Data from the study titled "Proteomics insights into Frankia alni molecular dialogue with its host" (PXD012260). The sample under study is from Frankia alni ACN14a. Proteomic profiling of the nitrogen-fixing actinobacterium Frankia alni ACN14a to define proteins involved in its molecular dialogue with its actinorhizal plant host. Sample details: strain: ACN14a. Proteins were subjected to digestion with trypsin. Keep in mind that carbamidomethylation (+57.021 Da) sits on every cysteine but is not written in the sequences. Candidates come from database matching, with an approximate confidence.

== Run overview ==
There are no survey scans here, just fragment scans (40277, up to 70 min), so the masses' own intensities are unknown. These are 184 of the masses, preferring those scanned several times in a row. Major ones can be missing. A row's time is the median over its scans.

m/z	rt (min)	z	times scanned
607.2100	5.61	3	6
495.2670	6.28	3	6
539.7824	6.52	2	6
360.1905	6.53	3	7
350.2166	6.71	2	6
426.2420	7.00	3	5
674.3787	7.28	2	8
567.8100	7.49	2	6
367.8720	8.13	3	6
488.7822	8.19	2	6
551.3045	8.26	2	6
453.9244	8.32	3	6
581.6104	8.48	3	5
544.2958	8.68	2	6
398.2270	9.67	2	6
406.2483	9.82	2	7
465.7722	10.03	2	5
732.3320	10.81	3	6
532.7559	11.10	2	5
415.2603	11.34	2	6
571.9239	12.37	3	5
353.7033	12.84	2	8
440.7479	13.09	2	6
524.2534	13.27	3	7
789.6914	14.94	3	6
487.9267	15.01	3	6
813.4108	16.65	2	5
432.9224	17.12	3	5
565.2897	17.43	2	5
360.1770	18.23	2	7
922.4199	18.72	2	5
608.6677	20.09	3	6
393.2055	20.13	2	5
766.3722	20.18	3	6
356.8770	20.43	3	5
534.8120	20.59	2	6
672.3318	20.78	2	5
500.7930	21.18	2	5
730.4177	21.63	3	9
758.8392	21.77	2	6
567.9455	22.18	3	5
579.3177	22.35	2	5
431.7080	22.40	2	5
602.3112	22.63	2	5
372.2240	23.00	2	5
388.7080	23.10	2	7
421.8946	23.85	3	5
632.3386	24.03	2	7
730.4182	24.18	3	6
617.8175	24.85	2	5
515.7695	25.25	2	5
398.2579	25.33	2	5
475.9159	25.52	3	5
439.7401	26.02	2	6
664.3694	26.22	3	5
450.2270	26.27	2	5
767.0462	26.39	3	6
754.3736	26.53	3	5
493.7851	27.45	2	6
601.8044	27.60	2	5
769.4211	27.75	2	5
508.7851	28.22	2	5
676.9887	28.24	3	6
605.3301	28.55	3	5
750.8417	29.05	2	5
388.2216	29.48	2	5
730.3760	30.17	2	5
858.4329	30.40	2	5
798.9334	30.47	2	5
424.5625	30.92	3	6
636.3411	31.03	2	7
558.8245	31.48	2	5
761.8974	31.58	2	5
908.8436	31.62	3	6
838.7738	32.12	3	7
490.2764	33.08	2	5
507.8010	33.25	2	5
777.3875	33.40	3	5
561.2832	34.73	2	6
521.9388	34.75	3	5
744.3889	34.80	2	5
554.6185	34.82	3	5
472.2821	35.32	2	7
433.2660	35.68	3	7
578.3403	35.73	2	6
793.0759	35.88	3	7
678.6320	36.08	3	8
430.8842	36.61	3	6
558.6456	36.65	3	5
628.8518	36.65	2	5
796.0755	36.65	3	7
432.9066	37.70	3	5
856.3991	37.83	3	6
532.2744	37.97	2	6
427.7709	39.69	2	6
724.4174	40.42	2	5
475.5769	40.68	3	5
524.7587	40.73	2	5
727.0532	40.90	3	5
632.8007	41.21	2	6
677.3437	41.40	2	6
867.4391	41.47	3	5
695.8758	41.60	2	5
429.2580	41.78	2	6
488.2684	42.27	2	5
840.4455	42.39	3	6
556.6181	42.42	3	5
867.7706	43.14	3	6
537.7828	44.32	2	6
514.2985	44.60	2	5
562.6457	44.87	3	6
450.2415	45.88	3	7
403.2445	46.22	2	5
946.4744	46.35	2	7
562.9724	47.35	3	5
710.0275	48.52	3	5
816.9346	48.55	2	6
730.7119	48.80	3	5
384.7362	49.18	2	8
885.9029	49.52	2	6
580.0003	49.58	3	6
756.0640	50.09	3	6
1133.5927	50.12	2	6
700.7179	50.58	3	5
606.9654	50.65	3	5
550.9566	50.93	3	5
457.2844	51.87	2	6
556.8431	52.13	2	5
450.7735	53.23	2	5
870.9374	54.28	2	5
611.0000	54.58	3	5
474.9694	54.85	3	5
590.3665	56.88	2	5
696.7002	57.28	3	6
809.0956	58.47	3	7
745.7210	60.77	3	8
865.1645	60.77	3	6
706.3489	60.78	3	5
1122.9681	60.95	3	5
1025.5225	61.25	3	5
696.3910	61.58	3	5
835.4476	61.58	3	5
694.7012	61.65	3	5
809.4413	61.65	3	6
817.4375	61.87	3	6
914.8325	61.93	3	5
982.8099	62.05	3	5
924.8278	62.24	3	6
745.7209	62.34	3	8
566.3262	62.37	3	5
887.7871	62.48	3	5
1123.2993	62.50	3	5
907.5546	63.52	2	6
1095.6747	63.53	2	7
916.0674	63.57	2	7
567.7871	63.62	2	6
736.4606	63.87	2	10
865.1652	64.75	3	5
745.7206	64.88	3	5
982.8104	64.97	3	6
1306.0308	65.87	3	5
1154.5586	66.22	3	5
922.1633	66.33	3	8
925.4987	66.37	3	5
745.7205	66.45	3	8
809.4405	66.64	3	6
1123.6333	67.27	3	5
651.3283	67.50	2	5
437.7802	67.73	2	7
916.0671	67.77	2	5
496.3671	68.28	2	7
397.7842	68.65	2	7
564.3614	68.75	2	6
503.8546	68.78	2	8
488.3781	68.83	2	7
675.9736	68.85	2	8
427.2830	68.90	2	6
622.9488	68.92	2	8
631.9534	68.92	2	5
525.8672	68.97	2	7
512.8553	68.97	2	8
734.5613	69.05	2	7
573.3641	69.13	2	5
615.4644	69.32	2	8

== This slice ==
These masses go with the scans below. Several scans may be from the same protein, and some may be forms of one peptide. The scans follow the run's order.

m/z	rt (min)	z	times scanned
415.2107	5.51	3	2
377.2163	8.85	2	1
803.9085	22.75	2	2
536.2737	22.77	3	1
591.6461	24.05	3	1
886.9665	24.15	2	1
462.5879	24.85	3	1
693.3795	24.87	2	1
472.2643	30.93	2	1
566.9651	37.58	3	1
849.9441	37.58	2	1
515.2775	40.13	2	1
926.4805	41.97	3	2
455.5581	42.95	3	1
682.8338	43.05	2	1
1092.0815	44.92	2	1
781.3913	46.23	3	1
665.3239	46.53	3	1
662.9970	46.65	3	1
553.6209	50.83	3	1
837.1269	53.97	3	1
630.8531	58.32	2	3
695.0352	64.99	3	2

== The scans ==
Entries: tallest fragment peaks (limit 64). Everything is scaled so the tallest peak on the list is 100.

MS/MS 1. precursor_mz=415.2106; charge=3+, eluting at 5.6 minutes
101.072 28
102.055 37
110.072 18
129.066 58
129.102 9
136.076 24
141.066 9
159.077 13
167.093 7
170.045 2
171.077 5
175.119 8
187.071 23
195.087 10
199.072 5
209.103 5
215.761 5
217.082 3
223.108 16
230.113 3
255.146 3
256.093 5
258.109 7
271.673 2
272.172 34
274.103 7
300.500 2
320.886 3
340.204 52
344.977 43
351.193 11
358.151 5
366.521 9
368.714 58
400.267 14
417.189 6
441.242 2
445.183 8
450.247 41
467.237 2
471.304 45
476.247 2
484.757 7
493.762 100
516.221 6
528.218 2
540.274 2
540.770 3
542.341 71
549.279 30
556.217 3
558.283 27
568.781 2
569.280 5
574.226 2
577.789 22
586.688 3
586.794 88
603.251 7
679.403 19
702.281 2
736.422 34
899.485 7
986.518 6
Identified fragments: 101.072 (a2), 102.055 (imm. E), 110.072 (imm. H), 129.066 (b2), 136.076 (imm. Y), 159.077 (internal-GE-CO), 167.093 (internal-GH-CO), 175.119 (y1), 187.071 (internal-GE), 195.087 (internal-GH), 199.072 (internal-ES-H2O), 209.103 (internal-HA), 217.082 (internal-ES), 230.113 (a3), 255.146 (y2-NH3), 256.093 (internal-GES-H2O), 258.109 (b3), 271.673 (y5(2+)), 272.172 (y2), 274.103 (internal-GES), 340.204 (y6(2+)), 358.151 (internal-YGH), 368.714 (y7(2+)), 400.267 (y3), 445.183 (internal-SYGH), 450.247 (y8(2+)), 471.304 (y4), 484.757 (y9-H2O(2+)), 493.762 (y9(2+)), 542.341 (y5), 549.279 (y10-H2O(2+)), 558.283 (y10(2+)), 577.789 (y11-H2O(2+)), 586.794 (y11(2+)), 679.403 (y6), 702.281 (b7), 736.422 (y7), 899.485 (y8), 986.518 (y9)
Possible sequences:
- AGESYGHAAKPR (confident, 99%)

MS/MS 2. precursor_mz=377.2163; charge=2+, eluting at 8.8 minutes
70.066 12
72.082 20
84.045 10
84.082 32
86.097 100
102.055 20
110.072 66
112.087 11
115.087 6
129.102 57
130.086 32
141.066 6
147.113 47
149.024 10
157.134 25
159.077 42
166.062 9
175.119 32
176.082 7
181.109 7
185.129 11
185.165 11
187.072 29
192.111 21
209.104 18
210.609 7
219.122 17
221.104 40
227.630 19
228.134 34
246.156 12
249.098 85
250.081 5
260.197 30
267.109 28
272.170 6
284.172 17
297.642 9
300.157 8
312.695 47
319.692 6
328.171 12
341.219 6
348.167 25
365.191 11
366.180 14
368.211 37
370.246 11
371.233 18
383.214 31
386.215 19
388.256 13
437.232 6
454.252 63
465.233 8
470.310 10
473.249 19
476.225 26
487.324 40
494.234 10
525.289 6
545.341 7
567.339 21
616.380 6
Identified fragments: 70.066 (imm. P), 72.082 (imm. V), 112.087 (imm. R-NH3), 159.077 (a2), 175.119 (y1), 187.072 (b2), 272.170 (y2), 368.211 (parent-H2O(2+)), 470.310 (y4)
Possible sequences:
- DAPVVPR (unlikely, 35%)

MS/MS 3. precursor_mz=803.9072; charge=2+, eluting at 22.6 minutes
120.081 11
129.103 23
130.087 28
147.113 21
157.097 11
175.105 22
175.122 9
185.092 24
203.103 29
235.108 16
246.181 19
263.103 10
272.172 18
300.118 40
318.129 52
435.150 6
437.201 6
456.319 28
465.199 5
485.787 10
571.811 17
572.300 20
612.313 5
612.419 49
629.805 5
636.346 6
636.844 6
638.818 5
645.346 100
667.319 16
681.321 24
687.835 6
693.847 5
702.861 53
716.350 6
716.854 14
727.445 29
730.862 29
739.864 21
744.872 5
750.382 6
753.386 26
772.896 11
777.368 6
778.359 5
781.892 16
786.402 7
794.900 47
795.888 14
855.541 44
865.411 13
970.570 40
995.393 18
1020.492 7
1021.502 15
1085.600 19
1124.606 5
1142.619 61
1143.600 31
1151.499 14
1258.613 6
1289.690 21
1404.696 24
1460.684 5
Identified fragments: 120.081 (imm. F), 129.103 (y1-H2O), 130.087 (y1-NH3), 147.113 (y1), 175.105 (a2), 185.092 (b2-H2O), 203.103 (b2), 235.108 (internal-DF-CO), 246.181 (y2), 263.103 (internal-DF), 300.118 (b3-H2O), 318.129 (b3), 435.150 (internal-DFGD), 437.201 (a4), 456.319 (y4), 465.199 (b4), 485.787 (y8(2+)), 571.811 (y10(2+)), 612.419 (y5), 636.346 (y11-H2O(2+)), 636.844 (y11-H2O(2+) isotope), 645.346 (y11(2+)), 681.321 (b12(2+)), 693.847 (y12-H2O(2+)), 702.861 (y12(2+)), 727.445 (y6), 730.862 (b13(2+)), 744.872 (y13-NH3(2+)), 753.386 (y13(2+)), 794.900 (parent-H2O(2+)), 855.541 (y7), 970.570 (y8), 995.393 (b9), 1085.600 (y9), 1124.606 (y10-H2O), 1142.619 (y10), 1151.499 (b10), 1289.690 (y11), 1404.696 (y12)
Possible sequences:
- TTDFGDDKDRPLVK (confident, 99%)

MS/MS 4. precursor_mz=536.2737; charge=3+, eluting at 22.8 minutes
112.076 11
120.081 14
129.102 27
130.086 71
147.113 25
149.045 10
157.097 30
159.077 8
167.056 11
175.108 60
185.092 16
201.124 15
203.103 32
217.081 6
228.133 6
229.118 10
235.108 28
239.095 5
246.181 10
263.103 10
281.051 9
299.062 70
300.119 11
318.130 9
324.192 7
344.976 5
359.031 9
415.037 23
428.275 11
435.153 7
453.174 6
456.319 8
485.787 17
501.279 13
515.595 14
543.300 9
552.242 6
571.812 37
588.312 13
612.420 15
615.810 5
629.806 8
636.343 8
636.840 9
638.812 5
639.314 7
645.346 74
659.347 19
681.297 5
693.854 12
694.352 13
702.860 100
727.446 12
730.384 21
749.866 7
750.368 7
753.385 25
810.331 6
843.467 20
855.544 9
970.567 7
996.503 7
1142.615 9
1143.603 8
The same neutral mass as scan 3, at another charge and at about the same time. The peaks in common include that scan's y7, y8, y8(2+), y10, y10(2+), y11(2+), y12(2+) and y13(2+).
Identified fragments: 120.081 (imm. F), 129.102 (y1-H2O), 130.086 (y1-NH3), 147.113 (y1), 175.108 (a2), 185.092 (b2-H2O), 203.103 (b2), 217.081 (internal-TD), 235.108 (internal-DF-CO), 246.181 (y2), 263.103 (internal-DF), 300.119 (b3-H2O), 318.130 (b3), 428.275 (y7(2+)), 435.153 (internal-DFGD), 456.319 (y4), 485.787 (y8(2+)), 543.300 (y9(2+)), 571.812 (y10(2+)), 612.420 (y5), 636.343 (y11-H2O(2+)), 636.840 (y11-H2O(2+) isotope), 645.346 (y11(2+)), 693.854 (y12-H2O(2+)), 694.352 (y12-NH3(2+)), 702.860 (y12(2+)), 727.446 (y6), 753.385 (y13(2+)), 855.544 (y7), 970.567 (y8), 1142.615 (y10)
Possible sequences:
- TTDFGDDKDRPLVK (confident, 99%)

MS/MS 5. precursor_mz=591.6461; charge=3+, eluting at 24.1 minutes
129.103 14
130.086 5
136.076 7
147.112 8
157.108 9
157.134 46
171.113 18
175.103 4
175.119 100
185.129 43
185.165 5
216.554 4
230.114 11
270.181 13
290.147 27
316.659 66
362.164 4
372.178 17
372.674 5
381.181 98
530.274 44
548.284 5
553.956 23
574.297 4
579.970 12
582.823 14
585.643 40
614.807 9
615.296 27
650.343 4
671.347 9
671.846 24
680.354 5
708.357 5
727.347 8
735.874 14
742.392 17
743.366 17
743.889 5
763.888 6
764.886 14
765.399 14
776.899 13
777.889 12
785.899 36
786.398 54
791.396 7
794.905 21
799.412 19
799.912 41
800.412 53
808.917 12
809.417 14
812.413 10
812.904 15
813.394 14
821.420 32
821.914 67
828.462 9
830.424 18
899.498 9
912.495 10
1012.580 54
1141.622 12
Identified fragments: 157.108 (y1-H2O), 157.134 (a2), 175.119 (y1), 185.129 (b2), 230.114 (internal-TQ), 290.147 (y2), 316.659 (y5(2+)), 372.178 (y6-H2O(2+)), 381.181 (y6(2+)), 530.274 (y13(3+)), 553.956 (y14(3+)), 585.643 (parent-H2O(3+)), 614.807 (y10-H2O(2+)), 671.347 (y11-H2O(2+)), 671.846 (y11-NH3(2+)), 680.354 (y11(2+)), 735.874 (y12-NH3(2+)), 742.392 (b13(2+)), 785.899 (y13-H2O(2+)), 786.398 (y13-NH3(2+)), 791.396 (b14-NH3(2+)), 794.905 (y13(2+)), 799.912 (b14(2+)), 800.412 (b14(2+) isotope), 821.420 (y14-H2O(2+)), 821.914 (y14-NH3(2+)), 830.424 (y14(2+)), 1012.580 (b9), 1141.622 (b10)
Possible sequences:
- IATQLTLRDEGREDR (confident, 99%)

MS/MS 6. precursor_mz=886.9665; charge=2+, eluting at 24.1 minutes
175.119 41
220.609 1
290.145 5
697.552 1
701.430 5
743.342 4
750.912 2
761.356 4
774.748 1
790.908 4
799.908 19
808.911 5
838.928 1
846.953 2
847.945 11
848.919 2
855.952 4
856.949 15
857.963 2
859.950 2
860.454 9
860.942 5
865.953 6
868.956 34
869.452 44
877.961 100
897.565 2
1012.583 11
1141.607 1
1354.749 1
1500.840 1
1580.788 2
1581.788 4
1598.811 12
Same neutral mass as scan 5, in a different charge state and at about the same time. Shared peaks include that scan's b9, b10, b14(2+), y1 and y2.
Identified fragments: 175.119 (y1), 290.145 (y2), 743.342 (y6-H2O), 761.356 (y6), 790.908 (b14-H2O(2+)), 799.908 (b14(2+)), 877.961 (parent-H2O(2+)), 897.565 (b8), 1012.583 (b9), 1141.607 (b10), 1354.749 (b12), 1580.788 (b14-H2O), 1581.788 (b14-NH3), 1598.811 (b14)
Possible sequences:
- IATQLTLRDEGREDR (probable, 90%)

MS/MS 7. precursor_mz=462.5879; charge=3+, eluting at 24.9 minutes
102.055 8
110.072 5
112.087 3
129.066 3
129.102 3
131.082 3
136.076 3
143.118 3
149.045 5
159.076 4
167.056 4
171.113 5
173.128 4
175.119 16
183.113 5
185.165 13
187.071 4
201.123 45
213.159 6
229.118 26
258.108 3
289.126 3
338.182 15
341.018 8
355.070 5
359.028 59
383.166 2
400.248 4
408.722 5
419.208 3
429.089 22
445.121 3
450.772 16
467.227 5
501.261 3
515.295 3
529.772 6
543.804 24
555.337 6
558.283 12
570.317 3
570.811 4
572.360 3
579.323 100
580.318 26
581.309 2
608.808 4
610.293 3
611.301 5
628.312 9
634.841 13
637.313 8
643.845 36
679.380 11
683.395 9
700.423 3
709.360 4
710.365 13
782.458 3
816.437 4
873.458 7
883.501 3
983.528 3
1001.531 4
Identified fragments: 102.055 (imm. E), 112.087 (imm. R-NH3), 129.066 (internal-AG), 159.076 (internal-GE-CO), 175.119 (y1), 187.071 (internal-GE), 201.123 (a2), 229.118 (b2), 258.108 (internal-EAG), 400.248 (y7(2+)), 450.772 (y8(2+)), 515.295 (y9(2+)), 543.804 (y10(2+)), 555.337 (y5-NH3), 570.317 (y11-H2O(2+)), 570.811 (y11-NH3(2+)), 572.360 (y5), 579.323 (y11(2+)), 634.841 (y12-H2O(2+)), 643.845 (y12(2+)), 683.395 (y6-NH3), 700.423 (y6), 782.458 (y7-NH3)
Possible sequences:
- VEAGETVQGALRR (confident, 99%)
Further peaks fit a co-eluting peptide: IGTGGGAGHVIEYR, charge 3, m/z 462.91; its peaks: 171.113 (b2), 338.182 (y2), 467.227 (y3), 679.380 (y5), 816.437 (y6), 873.458 (y7)

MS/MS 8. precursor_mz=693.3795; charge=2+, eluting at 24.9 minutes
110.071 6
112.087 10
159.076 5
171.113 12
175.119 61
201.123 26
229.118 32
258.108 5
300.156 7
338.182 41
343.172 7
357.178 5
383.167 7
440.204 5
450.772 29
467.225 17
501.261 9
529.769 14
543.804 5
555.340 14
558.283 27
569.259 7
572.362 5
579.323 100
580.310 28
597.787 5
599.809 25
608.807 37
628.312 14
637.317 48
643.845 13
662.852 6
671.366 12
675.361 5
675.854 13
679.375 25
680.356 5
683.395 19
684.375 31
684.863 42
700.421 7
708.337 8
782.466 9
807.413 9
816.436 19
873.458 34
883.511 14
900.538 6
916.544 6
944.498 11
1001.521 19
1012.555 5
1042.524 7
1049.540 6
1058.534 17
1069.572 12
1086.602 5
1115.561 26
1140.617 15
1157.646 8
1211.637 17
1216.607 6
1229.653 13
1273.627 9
Same neutral mass as scan 7, at another charge and at about the same time. Shared peaks include scan 7's b2, y1, y5, y6, y8(2+), y10(2+), y11(2+) and y12(2+).
Identified fragments: 112.087 (imm. R-NH3), 175.119 (y1), 201.123 (a2), 229.118 (b2), 258.108 (internal-EAG), 300.156 (b3), 357.178 (b4), 450.772 (y8(2+)), 543.804 (y10(2+)), 555.340 (y5-NH3), 569.259 (b6-H2O), 572.362 (y5), 579.323 (y11(2+)), 643.845 (y12(2+)), 683.395 (y6-NH3), 684.375 (parent-H2O(2+)), 684.863 (parent-NH3(2+)), 700.421 (y6), 782.466 (y7-NH3), 883.511 (y8-NH3), 900.538 (y8), 1012.555 (y9-NH3), 1069.572 (y10-NH3), 1086.602 (y10), 1140.617 (y11-NH3), 1157.646 (y11), 1211.637 (b12)
Possible sequences:
- VEAGETVQGALRR (confident, 99%)
Further peaks fit a co-eluting peptide: IGTGGGAGHVIEYR, charge 2, m/z 693.86; its peaks: 171.113 (b2), 338.182 (y2), 467.225 (y3), 580.310 (y4), 679.375 (y5), 708.337 (b9), 807.413 (b10), 816.436 (y6), 873.458 (y7), 944.498 (y8), 1001.521 (y9), 1049.540 (b12), 1058.534 (y10), 1115.561 (y11), 1216.607 (y12), 1273.627 (y13)

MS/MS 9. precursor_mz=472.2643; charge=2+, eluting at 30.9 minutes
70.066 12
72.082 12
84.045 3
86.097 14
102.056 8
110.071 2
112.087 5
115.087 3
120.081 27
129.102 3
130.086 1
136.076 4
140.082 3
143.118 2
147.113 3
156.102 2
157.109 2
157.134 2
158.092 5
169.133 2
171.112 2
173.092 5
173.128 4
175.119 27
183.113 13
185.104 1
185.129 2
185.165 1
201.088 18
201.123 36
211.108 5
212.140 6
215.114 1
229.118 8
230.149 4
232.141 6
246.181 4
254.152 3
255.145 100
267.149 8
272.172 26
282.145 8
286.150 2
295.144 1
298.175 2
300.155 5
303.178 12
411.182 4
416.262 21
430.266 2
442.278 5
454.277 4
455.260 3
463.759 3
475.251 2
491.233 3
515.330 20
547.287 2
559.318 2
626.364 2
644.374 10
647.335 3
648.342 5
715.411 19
Identified fragments: 72.082 (imm. V), 84.045 (imm. E-H2O), 86.097 (imm. L/I), 102.056 (a1), 112.087 (imm. R-NH3), 143.118 (internal-VA-CO), 157.109 (y1-H2O), 157.134 (internal-LA-CO), 158.092 (y1-NH3), 171.112 (internal-VA), 173.092 (internal-AE-CO), 175.119 (y1), 185.129 (internal-LA), 201.088 (internal-AE), 201.123 (a2), 211.108 (b2-H2O), 215.114 (y2-NH3), 229.118 (b2), 232.141 (y2), 282.145 (b3-H2O), 286.150 (y3-NH3), 300.155 (b3), 303.178 (y3), 416.262 (y4), 515.330 (y5), 626.364 (y6-H2O), 644.374 (y6), 715.411 (y7)
Possible sequences:
- EVAEVLAGR (confident, 99%)

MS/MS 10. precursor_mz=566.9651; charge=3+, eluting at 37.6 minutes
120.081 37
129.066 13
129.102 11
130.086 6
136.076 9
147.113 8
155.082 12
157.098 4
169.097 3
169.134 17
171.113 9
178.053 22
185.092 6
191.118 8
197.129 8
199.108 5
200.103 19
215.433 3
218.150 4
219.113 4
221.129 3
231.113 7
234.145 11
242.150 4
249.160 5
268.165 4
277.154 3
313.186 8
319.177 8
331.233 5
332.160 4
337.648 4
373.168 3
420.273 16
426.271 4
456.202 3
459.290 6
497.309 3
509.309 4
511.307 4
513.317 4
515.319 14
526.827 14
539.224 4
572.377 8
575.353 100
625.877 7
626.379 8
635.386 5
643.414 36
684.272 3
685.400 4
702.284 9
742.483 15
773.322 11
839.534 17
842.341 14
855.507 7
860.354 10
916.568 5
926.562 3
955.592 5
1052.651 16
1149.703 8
Identified fragments: 129.102 (y1-H2O), 130.086 (y1-NH3), 136.076 (imm. Y), 147.113 (y1), 155.082 (b2-H2O), 218.150 (y2), 268.165 (internal-PVA), 313.186 (internal-ALQ), 331.233 (y3), 420.273 (y8(2+)), 426.271 (internal-ALQL), 459.290 (y4), 509.309 (internal-PVALQ), 539.224 (b6), 572.377 (y5), 643.414 (y6), 684.272 (b7-H2O), 702.284 (b7), 742.483 (y7), 773.322 (b8), 839.534 (y8), 842.341 (b9-H2O), 860.354 (b9), 926.562 (y9)
Possible sequences:
- TAGHGDYASPVALQLAK (confident, 99%)
Further peaks fit a co-eluting peptide: AGAFTTPPAQLKPALSK, charge 3, m/z 566.66; its peaks: 129.066 (b2), 200.103 (b3), 234.145 (y2), 515.319 (y5), 955.592 (y9), 1052.651 (y10), 1149.703 (y11)

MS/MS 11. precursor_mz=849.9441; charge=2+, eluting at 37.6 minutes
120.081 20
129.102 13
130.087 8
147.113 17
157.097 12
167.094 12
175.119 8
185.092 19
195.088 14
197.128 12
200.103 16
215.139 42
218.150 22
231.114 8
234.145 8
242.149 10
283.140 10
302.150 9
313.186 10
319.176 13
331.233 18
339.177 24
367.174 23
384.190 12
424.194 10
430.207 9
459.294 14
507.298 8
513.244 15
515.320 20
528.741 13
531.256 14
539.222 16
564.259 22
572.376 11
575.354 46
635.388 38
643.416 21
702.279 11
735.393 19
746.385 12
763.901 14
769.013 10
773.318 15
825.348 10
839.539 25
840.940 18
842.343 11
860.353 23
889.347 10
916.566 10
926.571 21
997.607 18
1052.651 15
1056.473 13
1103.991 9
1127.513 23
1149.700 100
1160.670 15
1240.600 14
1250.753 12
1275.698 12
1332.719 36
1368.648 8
The same neutral mass as scan 10, in a different charge state and at about the same time. The peaks in common include scan 10's y1, y2, y3, y4, y5, y6, y8 and y9.
Identified fragments: 129.102 (y1-H2O), 130.087 (y1-NH3), 147.113 (y1), 157.097 (internal-SP-CO), 167.094 (internal-GH-CO), 185.092 (internal-SP), 195.088 (internal-GH), 197.128 (internal-PV), 218.150 (y2), 242.149 (internal-LQ), 313.186 (internal-ALQ), 331.233 (y3), 339.177 (a4), 367.174 (b4), 424.194 (b5), 459.294 (y4), 528.741 (b11(2+)), 539.222 (b6), 564.259 (b12(2+)), 572.376 (y5), 643.416 (y6), 702.279 (b7), 735.393 (y14(2+)), 763.901 (y15(2+)), 773.318 (b8), 839.539 (y8), 840.940 (parent-H2O(2+)), 842.343 (b9-H2O), 860.353 (b9), 926.571 (y9), 997.607 (y10), 1056.473 (b11), 1127.513 (b12), 1160.670 (y11), 1240.600 (b13), 1275.698 (y12), 1332.719 (y13), 1368.648 (b14)
Possible sequences:
- TAGHGDYASPVALQLAK (confident, 99%)

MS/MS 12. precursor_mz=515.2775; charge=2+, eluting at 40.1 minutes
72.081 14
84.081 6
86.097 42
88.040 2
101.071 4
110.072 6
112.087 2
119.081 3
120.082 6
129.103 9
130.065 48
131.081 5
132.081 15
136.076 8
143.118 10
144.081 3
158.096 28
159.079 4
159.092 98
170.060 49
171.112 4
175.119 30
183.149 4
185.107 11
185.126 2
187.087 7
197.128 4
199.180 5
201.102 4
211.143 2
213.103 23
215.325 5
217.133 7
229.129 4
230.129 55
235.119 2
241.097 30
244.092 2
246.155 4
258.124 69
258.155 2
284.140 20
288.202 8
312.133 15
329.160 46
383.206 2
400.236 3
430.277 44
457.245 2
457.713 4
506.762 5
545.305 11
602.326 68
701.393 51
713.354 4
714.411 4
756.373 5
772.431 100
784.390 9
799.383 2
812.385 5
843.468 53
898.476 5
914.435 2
Identified fragments: 72.081 (imm. V), 86.097 (imm. L/I), 88.040 (imm. D), 112.087 (imm. R-NH3), 143.118 (internal-AV-CO), 159.092 (imm. W), 171.112 (internal-AV), 175.119 (y1), 229.129 (y2-NH3), 230.129 (a2), 244.092 (internal-GDA), 246.155 (y2), 258.124 (b2), 329.160 (b3), 430.277 (y4), 506.762 (parent-NH3(2+)), 545.305 (y5), 602.326 (y6), 701.393 (y7), 772.431 (y8), 843.468 (y9)
Possible sequences:
- WAAVGDALAR (confident, 99%)

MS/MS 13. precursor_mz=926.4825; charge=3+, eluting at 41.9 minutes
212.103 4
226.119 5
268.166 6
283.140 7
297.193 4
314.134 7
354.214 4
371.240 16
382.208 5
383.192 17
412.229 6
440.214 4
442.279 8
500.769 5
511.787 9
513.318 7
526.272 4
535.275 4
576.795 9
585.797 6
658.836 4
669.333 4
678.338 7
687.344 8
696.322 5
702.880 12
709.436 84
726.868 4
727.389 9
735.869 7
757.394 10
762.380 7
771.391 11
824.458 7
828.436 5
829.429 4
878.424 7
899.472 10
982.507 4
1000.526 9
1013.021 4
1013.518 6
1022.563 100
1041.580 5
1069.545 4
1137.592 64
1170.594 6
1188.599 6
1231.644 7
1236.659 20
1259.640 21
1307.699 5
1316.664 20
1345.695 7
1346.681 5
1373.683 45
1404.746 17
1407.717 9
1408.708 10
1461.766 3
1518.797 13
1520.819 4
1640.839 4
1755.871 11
Identified fragments: 212.103 (internal-GGP), 226.119 (internal-GPA), 268.166 (internal-PAV), 283.140 (internal-AGGP), 314.134 (internal-DPT), 354.214 (y3-NH3), 371.240 (y3), 383.192 (internal-PAVD), 412.229 (b4), 442.279 (y4), 500.769 (b10(2+)), 511.787 (y10(2+)), 513.318 (y5), 535.275 (b11-H2O(2+)), 585.797 (b12-H2O(2+)), 658.836 (b14(2+)), 678.338 (b15-H2O(2+)), 687.344 (b15(2+)), 702.880 (y14(2+)), 709.436 (y7), 726.868 (b16-H2O(2+)), 727.389 (b7), 735.869 (b16(2+)), 762.380 (b17-H2O(2+)), 771.391 (b17(2+)), 824.458 (y8), 828.436 (b8), 899.472 (b9), 982.507 (b10-H2O), 1000.526 (b10), 1022.563 (y10), 1069.545 (b11-H2O), 1137.592 (y11), 1170.594 (b12-H2O), 1188.599 (b12), 1231.644 (a13), 1236.659 (y12), 1259.640 (b13), 1307.699 (y13), 1316.664 (b14), 1345.695 (a15), 1373.683 (b15), 1404.746 (y14), 1461.766 (y15), 1518.797 (y16), 1640.839 (b18), 1755.871 (b19)
Possible sequences:
- PSARPFATATSTAGGPAVDPTDPVAAPVR (confident, 99%)

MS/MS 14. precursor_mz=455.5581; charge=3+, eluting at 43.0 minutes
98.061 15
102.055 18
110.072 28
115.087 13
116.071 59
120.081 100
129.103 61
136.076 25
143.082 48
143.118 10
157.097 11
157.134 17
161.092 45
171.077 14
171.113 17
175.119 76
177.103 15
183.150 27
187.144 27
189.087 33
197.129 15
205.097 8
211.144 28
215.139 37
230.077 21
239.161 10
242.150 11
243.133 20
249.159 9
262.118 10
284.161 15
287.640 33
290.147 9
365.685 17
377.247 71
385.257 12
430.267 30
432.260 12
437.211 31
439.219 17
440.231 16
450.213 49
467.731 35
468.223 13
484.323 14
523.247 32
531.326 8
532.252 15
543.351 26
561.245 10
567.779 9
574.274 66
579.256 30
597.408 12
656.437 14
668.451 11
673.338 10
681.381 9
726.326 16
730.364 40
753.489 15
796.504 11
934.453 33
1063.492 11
Identified fragments: 102.055 (imm. E), 110.072 (imm. H), 120.081 (imm. F), 161.092 (a2), 171.077 (b2-H2O), 175.119 (y1), 177.103 (internal-GF-CO), 187.144 (internal-TL-CO), 189.087 (b2), 197.129 (internal-TL-H2O), 205.097 (internal-GF), 215.139 (internal-TL), 243.133 (internal-LE), 262.118 (internal-GFG), 284.161 (b3-H2O), 287.640 (y4(2+)), 290.147 (y2), 365.685 (y6(2+)), 437.211 (y3), 439.219 (y7(2+)), 467.731 (y8(2+)), 523.247 (y9-H2O(2+)), 532.252 (y9(2+)), 574.274 (y4), 673.338 (y5), 730.364 (y6), 934.453 (y8), 1063.492 (y9)
Possible sequences:
- STLEGFGVHFDR (confident, 99%)
Further peaks fit a co-eluting peptide: GVPLLPVSK, charge 2, m/z 455.29; its peaks: 157.097 (b2), 430.267 (y4), 543.351 (y5), 656.437 (y6), 753.489 (y7)

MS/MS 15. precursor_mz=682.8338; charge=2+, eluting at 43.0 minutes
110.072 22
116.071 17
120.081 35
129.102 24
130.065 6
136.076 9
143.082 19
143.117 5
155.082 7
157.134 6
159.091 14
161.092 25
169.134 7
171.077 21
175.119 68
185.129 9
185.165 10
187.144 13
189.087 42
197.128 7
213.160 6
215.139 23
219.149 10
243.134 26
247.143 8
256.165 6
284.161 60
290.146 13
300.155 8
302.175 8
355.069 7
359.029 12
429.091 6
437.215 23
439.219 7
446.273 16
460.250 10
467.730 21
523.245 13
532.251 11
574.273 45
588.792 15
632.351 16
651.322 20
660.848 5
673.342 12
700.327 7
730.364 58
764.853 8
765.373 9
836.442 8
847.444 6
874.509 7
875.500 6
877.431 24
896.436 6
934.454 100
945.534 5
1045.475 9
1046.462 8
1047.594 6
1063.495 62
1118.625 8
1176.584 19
Same neutral mass as scan 14, at another charge and at about the same time. The peaks in common include scan 14's y4, y5, y6, y7(2+), y8, y8(2+), y9 and y9(2+).
Identified fragments: 110.072 (imm. H), 120.081 (imm. F), 161.092 (a2), 171.077 (b2-H2O), 175.119 (y1), 187.144 (internal-TL-CO), 189.087 (b2), 197.128 (internal-TL-H2O), 215.139 (internal-TL), 243.134 (internal-LE), 284.161 (b3-H2O), 290.146 (y2), 300.155 (internal-LEG), 302.175 (b3), 437.215 (y3), 439.219 (y7(2+)), 467.730 (y8(2+)), 523.245 (y9-H2O(2+)), 532.251 (y9(2+)), 574.273 (y4), 588.792 (y10(2+)), 673.342 (y5), 730.364 (y6), 877.431 (y7), 934.454 (y8), 1046.462 (y9-NH3), 1063.495 (y9), 1176.584 (y10)
Possible sequences:
- STLEGFGVHFDR (confident, 99%)

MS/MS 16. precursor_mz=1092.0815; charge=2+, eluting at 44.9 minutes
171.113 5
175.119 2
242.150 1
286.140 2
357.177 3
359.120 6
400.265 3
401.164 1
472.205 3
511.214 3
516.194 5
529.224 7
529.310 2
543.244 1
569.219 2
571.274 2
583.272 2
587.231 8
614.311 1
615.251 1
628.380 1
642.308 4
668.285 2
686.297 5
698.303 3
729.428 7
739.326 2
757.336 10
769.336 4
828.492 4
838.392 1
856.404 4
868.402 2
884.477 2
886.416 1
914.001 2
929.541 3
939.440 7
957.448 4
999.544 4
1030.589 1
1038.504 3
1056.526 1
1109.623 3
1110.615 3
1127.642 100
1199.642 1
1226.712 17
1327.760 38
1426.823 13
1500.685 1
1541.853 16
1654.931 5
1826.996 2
Identified fragments: 171.113 (b2), 242.150 (b3), 286.140 (internal-VAD), 357.177 (b4), 359.120 (internal-ADGD), 400.265 (y3), 401.164 (internal-DGDL), 511.214 (b6-H2O), 529.224 (b6), 529.310 (y4), 614.311 (a7), 628.380 (y5), 642.308 (b7), 729.428 (y6), 739.326 (b8-H2O), 757.336 (b8), 828.492 (y7), 838.392 (b9-H2O), 856.404 (b9), 914.001 (y17(2+)), 929.541 (y8), 939.440 (b10-H2O), 957.448 (b10), 1030.589 (y9), 1038.504 (b11-H2O), 1056.526 (b11), 1109.623 (y10-H2O), 1110.615 (y10-NH3), 1127.642 (y10), 1226.712 (y11), 1327.760 (y12), 1426.823 (y13), 1541.853 (y14), 1654.931 (y15), 1826.996 (y17)
Possible sequences:
- AVADGDLDVTVPTTVTVERPK (confident, 99%)

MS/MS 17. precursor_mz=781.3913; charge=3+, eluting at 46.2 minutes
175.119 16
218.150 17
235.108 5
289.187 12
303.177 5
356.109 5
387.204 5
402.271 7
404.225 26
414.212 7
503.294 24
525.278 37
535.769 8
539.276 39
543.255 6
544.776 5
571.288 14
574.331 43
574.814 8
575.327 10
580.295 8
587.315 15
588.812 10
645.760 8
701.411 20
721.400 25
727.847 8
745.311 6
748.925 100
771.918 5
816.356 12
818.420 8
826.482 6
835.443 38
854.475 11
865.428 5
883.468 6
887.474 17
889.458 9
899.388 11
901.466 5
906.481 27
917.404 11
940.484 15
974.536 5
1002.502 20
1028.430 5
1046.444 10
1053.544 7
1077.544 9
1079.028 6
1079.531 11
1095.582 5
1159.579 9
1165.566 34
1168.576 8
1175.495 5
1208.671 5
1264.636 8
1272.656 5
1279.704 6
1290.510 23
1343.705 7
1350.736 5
Identified fragments: 175.119 (y1), 414.212 (internal-GAVW), 539.276 (b10(2+)), 580.295 (b11-NH3(2+)), 588.812 (b11(2+)), 701.411 (y6), 883.468 (b8), 887.474 (y8), 940.484 (b9), 1002.502 (y9), 1077.544 (b10), 1079.028 (y19(2+)), 1079.531 (y19(2+) isotope), 1159.579 (b11-NH3), 1165.566 (y10), 1264.636 (y11)
Possible sequences:
- AIDDLRAQGHVYDADGAVWLR at M+1 (probable, 90%)

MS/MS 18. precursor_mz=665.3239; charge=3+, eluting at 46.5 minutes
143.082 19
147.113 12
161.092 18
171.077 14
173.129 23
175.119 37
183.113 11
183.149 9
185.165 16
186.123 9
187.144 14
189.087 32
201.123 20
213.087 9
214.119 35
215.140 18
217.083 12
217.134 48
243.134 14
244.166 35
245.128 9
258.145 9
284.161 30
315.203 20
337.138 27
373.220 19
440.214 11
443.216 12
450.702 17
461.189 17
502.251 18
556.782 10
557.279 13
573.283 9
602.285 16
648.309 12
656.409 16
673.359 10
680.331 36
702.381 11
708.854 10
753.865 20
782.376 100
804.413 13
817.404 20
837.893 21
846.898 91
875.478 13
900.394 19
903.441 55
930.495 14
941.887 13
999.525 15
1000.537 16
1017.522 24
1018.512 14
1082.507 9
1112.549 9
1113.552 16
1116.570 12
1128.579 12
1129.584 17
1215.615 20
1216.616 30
Against scan 15, this peptide measures about 629.30 Da heavier. The peaks in common include that scan's b2 and y1. Moved by the same mass, divided by the ion's charge: scan 15's y7(2+) to 753.865 (y12(2+) here), y8(2+) to 782.376 (y13(2+) here), y9(2+) to 846.898 (y14(2+) here), y10(2+) to 903.441 (y15(2+) here).
Identified fragments: 161.092 (a2), 171.077 (b2-H2O), 175.119 (y1), 189.087 (b2), 284.161 (b3-H2O), 602.285 (y9(2+)), 648.309 (y5), 680.331 (y11(2+)), 753.865 (y12(2+)), 782.376 (y13(2+)), 804.413 (y6), 837.893 (y14-H2O(2+)), 846.898 (y14(2+)), 903.441 (y15(2+))
Possible sequences:
- STLEGFGVHFDRWASER (confident, 99%)

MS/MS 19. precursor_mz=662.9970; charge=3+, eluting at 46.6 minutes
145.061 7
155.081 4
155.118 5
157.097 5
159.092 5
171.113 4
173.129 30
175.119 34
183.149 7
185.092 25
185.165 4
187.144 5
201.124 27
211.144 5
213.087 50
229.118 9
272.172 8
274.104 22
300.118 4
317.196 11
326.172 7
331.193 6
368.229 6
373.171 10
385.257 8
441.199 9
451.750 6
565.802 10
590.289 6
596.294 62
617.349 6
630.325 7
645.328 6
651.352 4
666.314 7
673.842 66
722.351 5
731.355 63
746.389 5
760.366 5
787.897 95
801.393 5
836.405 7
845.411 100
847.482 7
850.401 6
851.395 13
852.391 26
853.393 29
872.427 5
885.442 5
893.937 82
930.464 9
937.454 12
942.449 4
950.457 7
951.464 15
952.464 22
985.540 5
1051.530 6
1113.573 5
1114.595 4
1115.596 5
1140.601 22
Identified fragments: 157.097 (internal-SP-CO), 173.129 (a2), 175.119 (y1), 183.149 (internal-PL-CO), 185.092 (internal-SP), 201.124 (b2), 211.144 (internal-PL), 213.087 (internal-PD), 229.118 (internal-DL), 300.118 (internal-SPD), 326.172 (internal-PDL), 368.229 (y3-NH3), 385.257 (y3), 441.199 (internal-PDLD), 451.750 (y7(2+)), 565.802 (y9(2+)), 596.294 (y15(3+)), 617.349 (y5), 630.325 (y10(2+)), 673.842 (y11(2+)), 722.351 (y12-H2O(2+)), 731.355 (y12(2+)), 746.389 (y6), 787.897 (y13(2+)), 836.405 (y14-H2O(2+)), 845.411 (y14(2+)), 850.401 (b15(2+)), 893.937 (y15(2+)), 937.454 (y16(2+)), 1113.573 (y9-NH3)
Possible sequences:
- LSPDLDSEVERETMPLR (confident, 99%)

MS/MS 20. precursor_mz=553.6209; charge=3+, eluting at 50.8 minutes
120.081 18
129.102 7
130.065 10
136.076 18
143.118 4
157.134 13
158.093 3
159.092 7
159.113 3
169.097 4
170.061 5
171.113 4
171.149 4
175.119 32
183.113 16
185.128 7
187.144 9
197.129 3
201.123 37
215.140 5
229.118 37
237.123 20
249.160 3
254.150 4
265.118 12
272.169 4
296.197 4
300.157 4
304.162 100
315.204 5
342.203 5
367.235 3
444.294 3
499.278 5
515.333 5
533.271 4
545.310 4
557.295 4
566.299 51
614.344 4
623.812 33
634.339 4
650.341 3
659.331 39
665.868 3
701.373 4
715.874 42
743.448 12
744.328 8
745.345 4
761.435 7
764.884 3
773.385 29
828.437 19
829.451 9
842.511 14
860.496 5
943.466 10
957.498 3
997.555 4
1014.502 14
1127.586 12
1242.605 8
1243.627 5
Identified fragments: 157.134 (internal-LA-CO), 158.093 (y1-NH3), 159.092 (imm. W), 175.119 (y1), 185.128 (internal-LA), 187.144 (internal-TL-CO), 197.129 (internal-TL-H2O), 201.123 (a2), 215.140 (internal-TL), 229.118 (b2), 300.157 (internal-DLA), 304.162 (y2), 342.203 (b3), 557.295 (y9-H2O(2+)), 566.299 (y9(2+)), 623.812 (y10(2+)), 659.331 (y11(2+)), 715.874 (y12(2+)), 773.385 (y13(2+))
Possible sequences:
- LDLADGTLVWRDER (confident, 99%)

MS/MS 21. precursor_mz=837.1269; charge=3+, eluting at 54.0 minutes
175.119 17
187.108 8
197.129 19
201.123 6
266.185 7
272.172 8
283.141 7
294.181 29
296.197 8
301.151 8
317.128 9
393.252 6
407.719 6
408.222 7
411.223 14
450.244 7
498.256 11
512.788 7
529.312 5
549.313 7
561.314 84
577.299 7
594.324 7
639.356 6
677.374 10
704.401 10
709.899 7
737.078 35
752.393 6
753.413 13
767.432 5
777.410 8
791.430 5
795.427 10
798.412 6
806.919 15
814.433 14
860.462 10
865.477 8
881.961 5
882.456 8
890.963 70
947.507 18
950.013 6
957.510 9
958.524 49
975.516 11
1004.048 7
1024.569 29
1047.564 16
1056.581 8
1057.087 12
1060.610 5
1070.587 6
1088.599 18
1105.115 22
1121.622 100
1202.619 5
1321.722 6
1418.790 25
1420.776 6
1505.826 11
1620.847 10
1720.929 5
Identified fragments: 175.119 (y1), 187.108 (b2), 197.129 (internal-PV), 201.123 (internal-SL), 283.141 (b3-H2O), 294.181 (internal-PPV), 296.197 (internal-VPV), 301.151 (b3), 393.252 (internal-PVPV), 407.719 (y7(2+)), 408.222 (internal-NPPV), 411.223 (internal-PVVD), 450.244 (y4), 498.256 (internal-PVVDS), 512.788 (y9(2+)), 549.313 (y5), 561.314 (y10(2+)), 577.299 (b6-NH3), 594.324 (b6), 677.374 (y6), 709.899 (y13(2+)), 737.078 (y21(3+)), 753.413 (y14(2+)), 814.433 (y7), 860.462 (y16(2+)), 950.013 (y18-NH3(2+)), 958.524 (y18(2+)), 1024.569 (y9), 1056.581 (y20(2+)), 1057.087 (y20(2+) isotope), 1105.115 (y21(2+)), 1121.622 (y10), 1418.790 (y13), 1505.826 (y14), 1620.847 (y15)
Possible sequences:
- VSNPPVPVVDSPSLPPLHQVFGAR (confident, 99%)

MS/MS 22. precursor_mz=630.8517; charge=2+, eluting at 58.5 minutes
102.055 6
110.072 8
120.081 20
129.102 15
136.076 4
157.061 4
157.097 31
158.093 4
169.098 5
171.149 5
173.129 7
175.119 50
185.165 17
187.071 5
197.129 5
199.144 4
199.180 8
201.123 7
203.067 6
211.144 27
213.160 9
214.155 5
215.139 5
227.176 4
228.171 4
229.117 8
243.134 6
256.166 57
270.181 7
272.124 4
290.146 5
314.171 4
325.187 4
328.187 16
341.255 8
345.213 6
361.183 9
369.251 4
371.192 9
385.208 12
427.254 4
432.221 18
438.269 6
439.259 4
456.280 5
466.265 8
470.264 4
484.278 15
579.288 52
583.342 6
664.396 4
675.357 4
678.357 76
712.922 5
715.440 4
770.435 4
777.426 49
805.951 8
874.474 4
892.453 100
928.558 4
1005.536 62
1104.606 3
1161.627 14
Identified fragments: 120.081 (imm. F), 129.102 (a2), 157.097 (b2), 158.093 (y1-NH3), 171.149 (internal-VV-CO), 175.119 (y1), 185.165 (internal-VL-CO), 187.071 (internal-AD), 199.144 (internal-VV), 201.123 (internal-LD-CO), 213.160 (internal-VL), 228.171 (a3), 229.117 (internal-LD), 256.166 (b3), 270.181 (internal-GVL), 290.146 (y2), 314.171 (internal-DVV), 328.187 (internal-VLD), 341.255 (a4), 361.183 (y3), 369.251 (b4), 385.208 (internal-GVLD), 427.254 (internal-VLDV), 432.221 (y4), 456.280 (a5), 466.265 (b5-H2O), 484.278 (b5), 579.288 (y5), 583.342 (b6), 678.357 (y6), 777.426 (y7), 892.453 (y8), 1005.536 (y9), 1104.606 (y10), 1161.627 (y11)
Possible sequences:
- VGVLDVVFAADR (confident, 99%)

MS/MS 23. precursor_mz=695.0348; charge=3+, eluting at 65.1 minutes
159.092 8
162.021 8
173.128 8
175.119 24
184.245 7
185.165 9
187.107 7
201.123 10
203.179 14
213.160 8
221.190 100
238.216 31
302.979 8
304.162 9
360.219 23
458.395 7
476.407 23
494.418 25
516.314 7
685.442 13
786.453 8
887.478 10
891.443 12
Identified fragments: -
Possible sequences: no confident match

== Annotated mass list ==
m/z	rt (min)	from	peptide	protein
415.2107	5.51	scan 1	AGESYGHAAKPR	argS
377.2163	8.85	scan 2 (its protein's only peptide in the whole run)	DAPVVPR (only a guess)	Oxido-reductase (Q0RMY8), if the peptide is right (rests on one peptide)
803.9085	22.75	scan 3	TTDFGDDKDRPLVK	argS
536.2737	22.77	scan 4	TTDFGDDKDRPLVK	argS
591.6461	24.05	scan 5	IATQLTLRDEGREDR	Thioesterase domain-containing protein (Q0RJZ7)
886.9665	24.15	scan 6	IATQLTLRDEGREDR	Thioesterase domain-containing protein (Q0RJZ7)
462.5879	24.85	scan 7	VEAGETVQGALRR	Nudix hydrolase domain-containing protein (Q0RC94)
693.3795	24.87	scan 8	VEAGETVQGALRR	Nudix hydrolase domain-containing protein (Q0RC94)
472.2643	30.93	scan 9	EVAEVLAGR	argS
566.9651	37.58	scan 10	TAGHGDYASPVALQLAK	argS
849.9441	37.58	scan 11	TAGHGDYASPVALQLAK	argS
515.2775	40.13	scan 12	WAAVGDALAR	argS
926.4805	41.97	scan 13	PSARPFATATSTAGGPAVDPTDPVAAPVR	Nudix hydrolase domain-containing protein (Q0RC94)
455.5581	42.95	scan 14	STLEGFGVHFDR	argS
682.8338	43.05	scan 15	STLEGFGVHFDR	argS
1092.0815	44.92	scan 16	AVADGDLDVTVPTTVTVERPK	argS
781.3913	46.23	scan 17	AIDDLRAQGHVYDADGAVWLR at M+1	argS
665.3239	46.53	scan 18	STLEGFGVHFDRWASER	argS
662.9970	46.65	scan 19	LSPDLDSEVERETMPLR	Thioesterase domain-containing protein (Q0RJZ7)
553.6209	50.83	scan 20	LDLADGTLVWRDER	DUF1269 domain-containing protein (Q0RS46)
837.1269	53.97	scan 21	VSNPPVPVVDSPSLPPLHQVFGAR	Thioesterase domain-containing protein (Q0RJZ7)
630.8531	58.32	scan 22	VGVLDVVFAADR	Nudix hydrolase domain-containing protein (Q0RC94)
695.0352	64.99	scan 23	unassigned	-

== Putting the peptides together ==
- Scans 1, 3, 4, 9, 10, 11, 12, 14, 15, 16, 17 and 18: 9 peptides of Arginine--tRNA ligase (argS, Q0RD93). These scans cover residues 17-54, 62-70, 107-118, 142-151, 239-255 and 266-300 of its 552 residues.
- Scans 5, 6, 19 and 21: 3 peptides of Thioesterase domain-containing protein (FRAAL3520, Q0RJZ7). These scans cover residues 33-49, 149-172 and 253-267 of its 279 residues.
- Scans 7, 8, 13 and 22: 3 peptides of Nudix hydrolase domain-containing protein (FRAAL6310, Q0RC94). These scans cover residues 3-31, 62-74 and 104-115 of its 169 residues.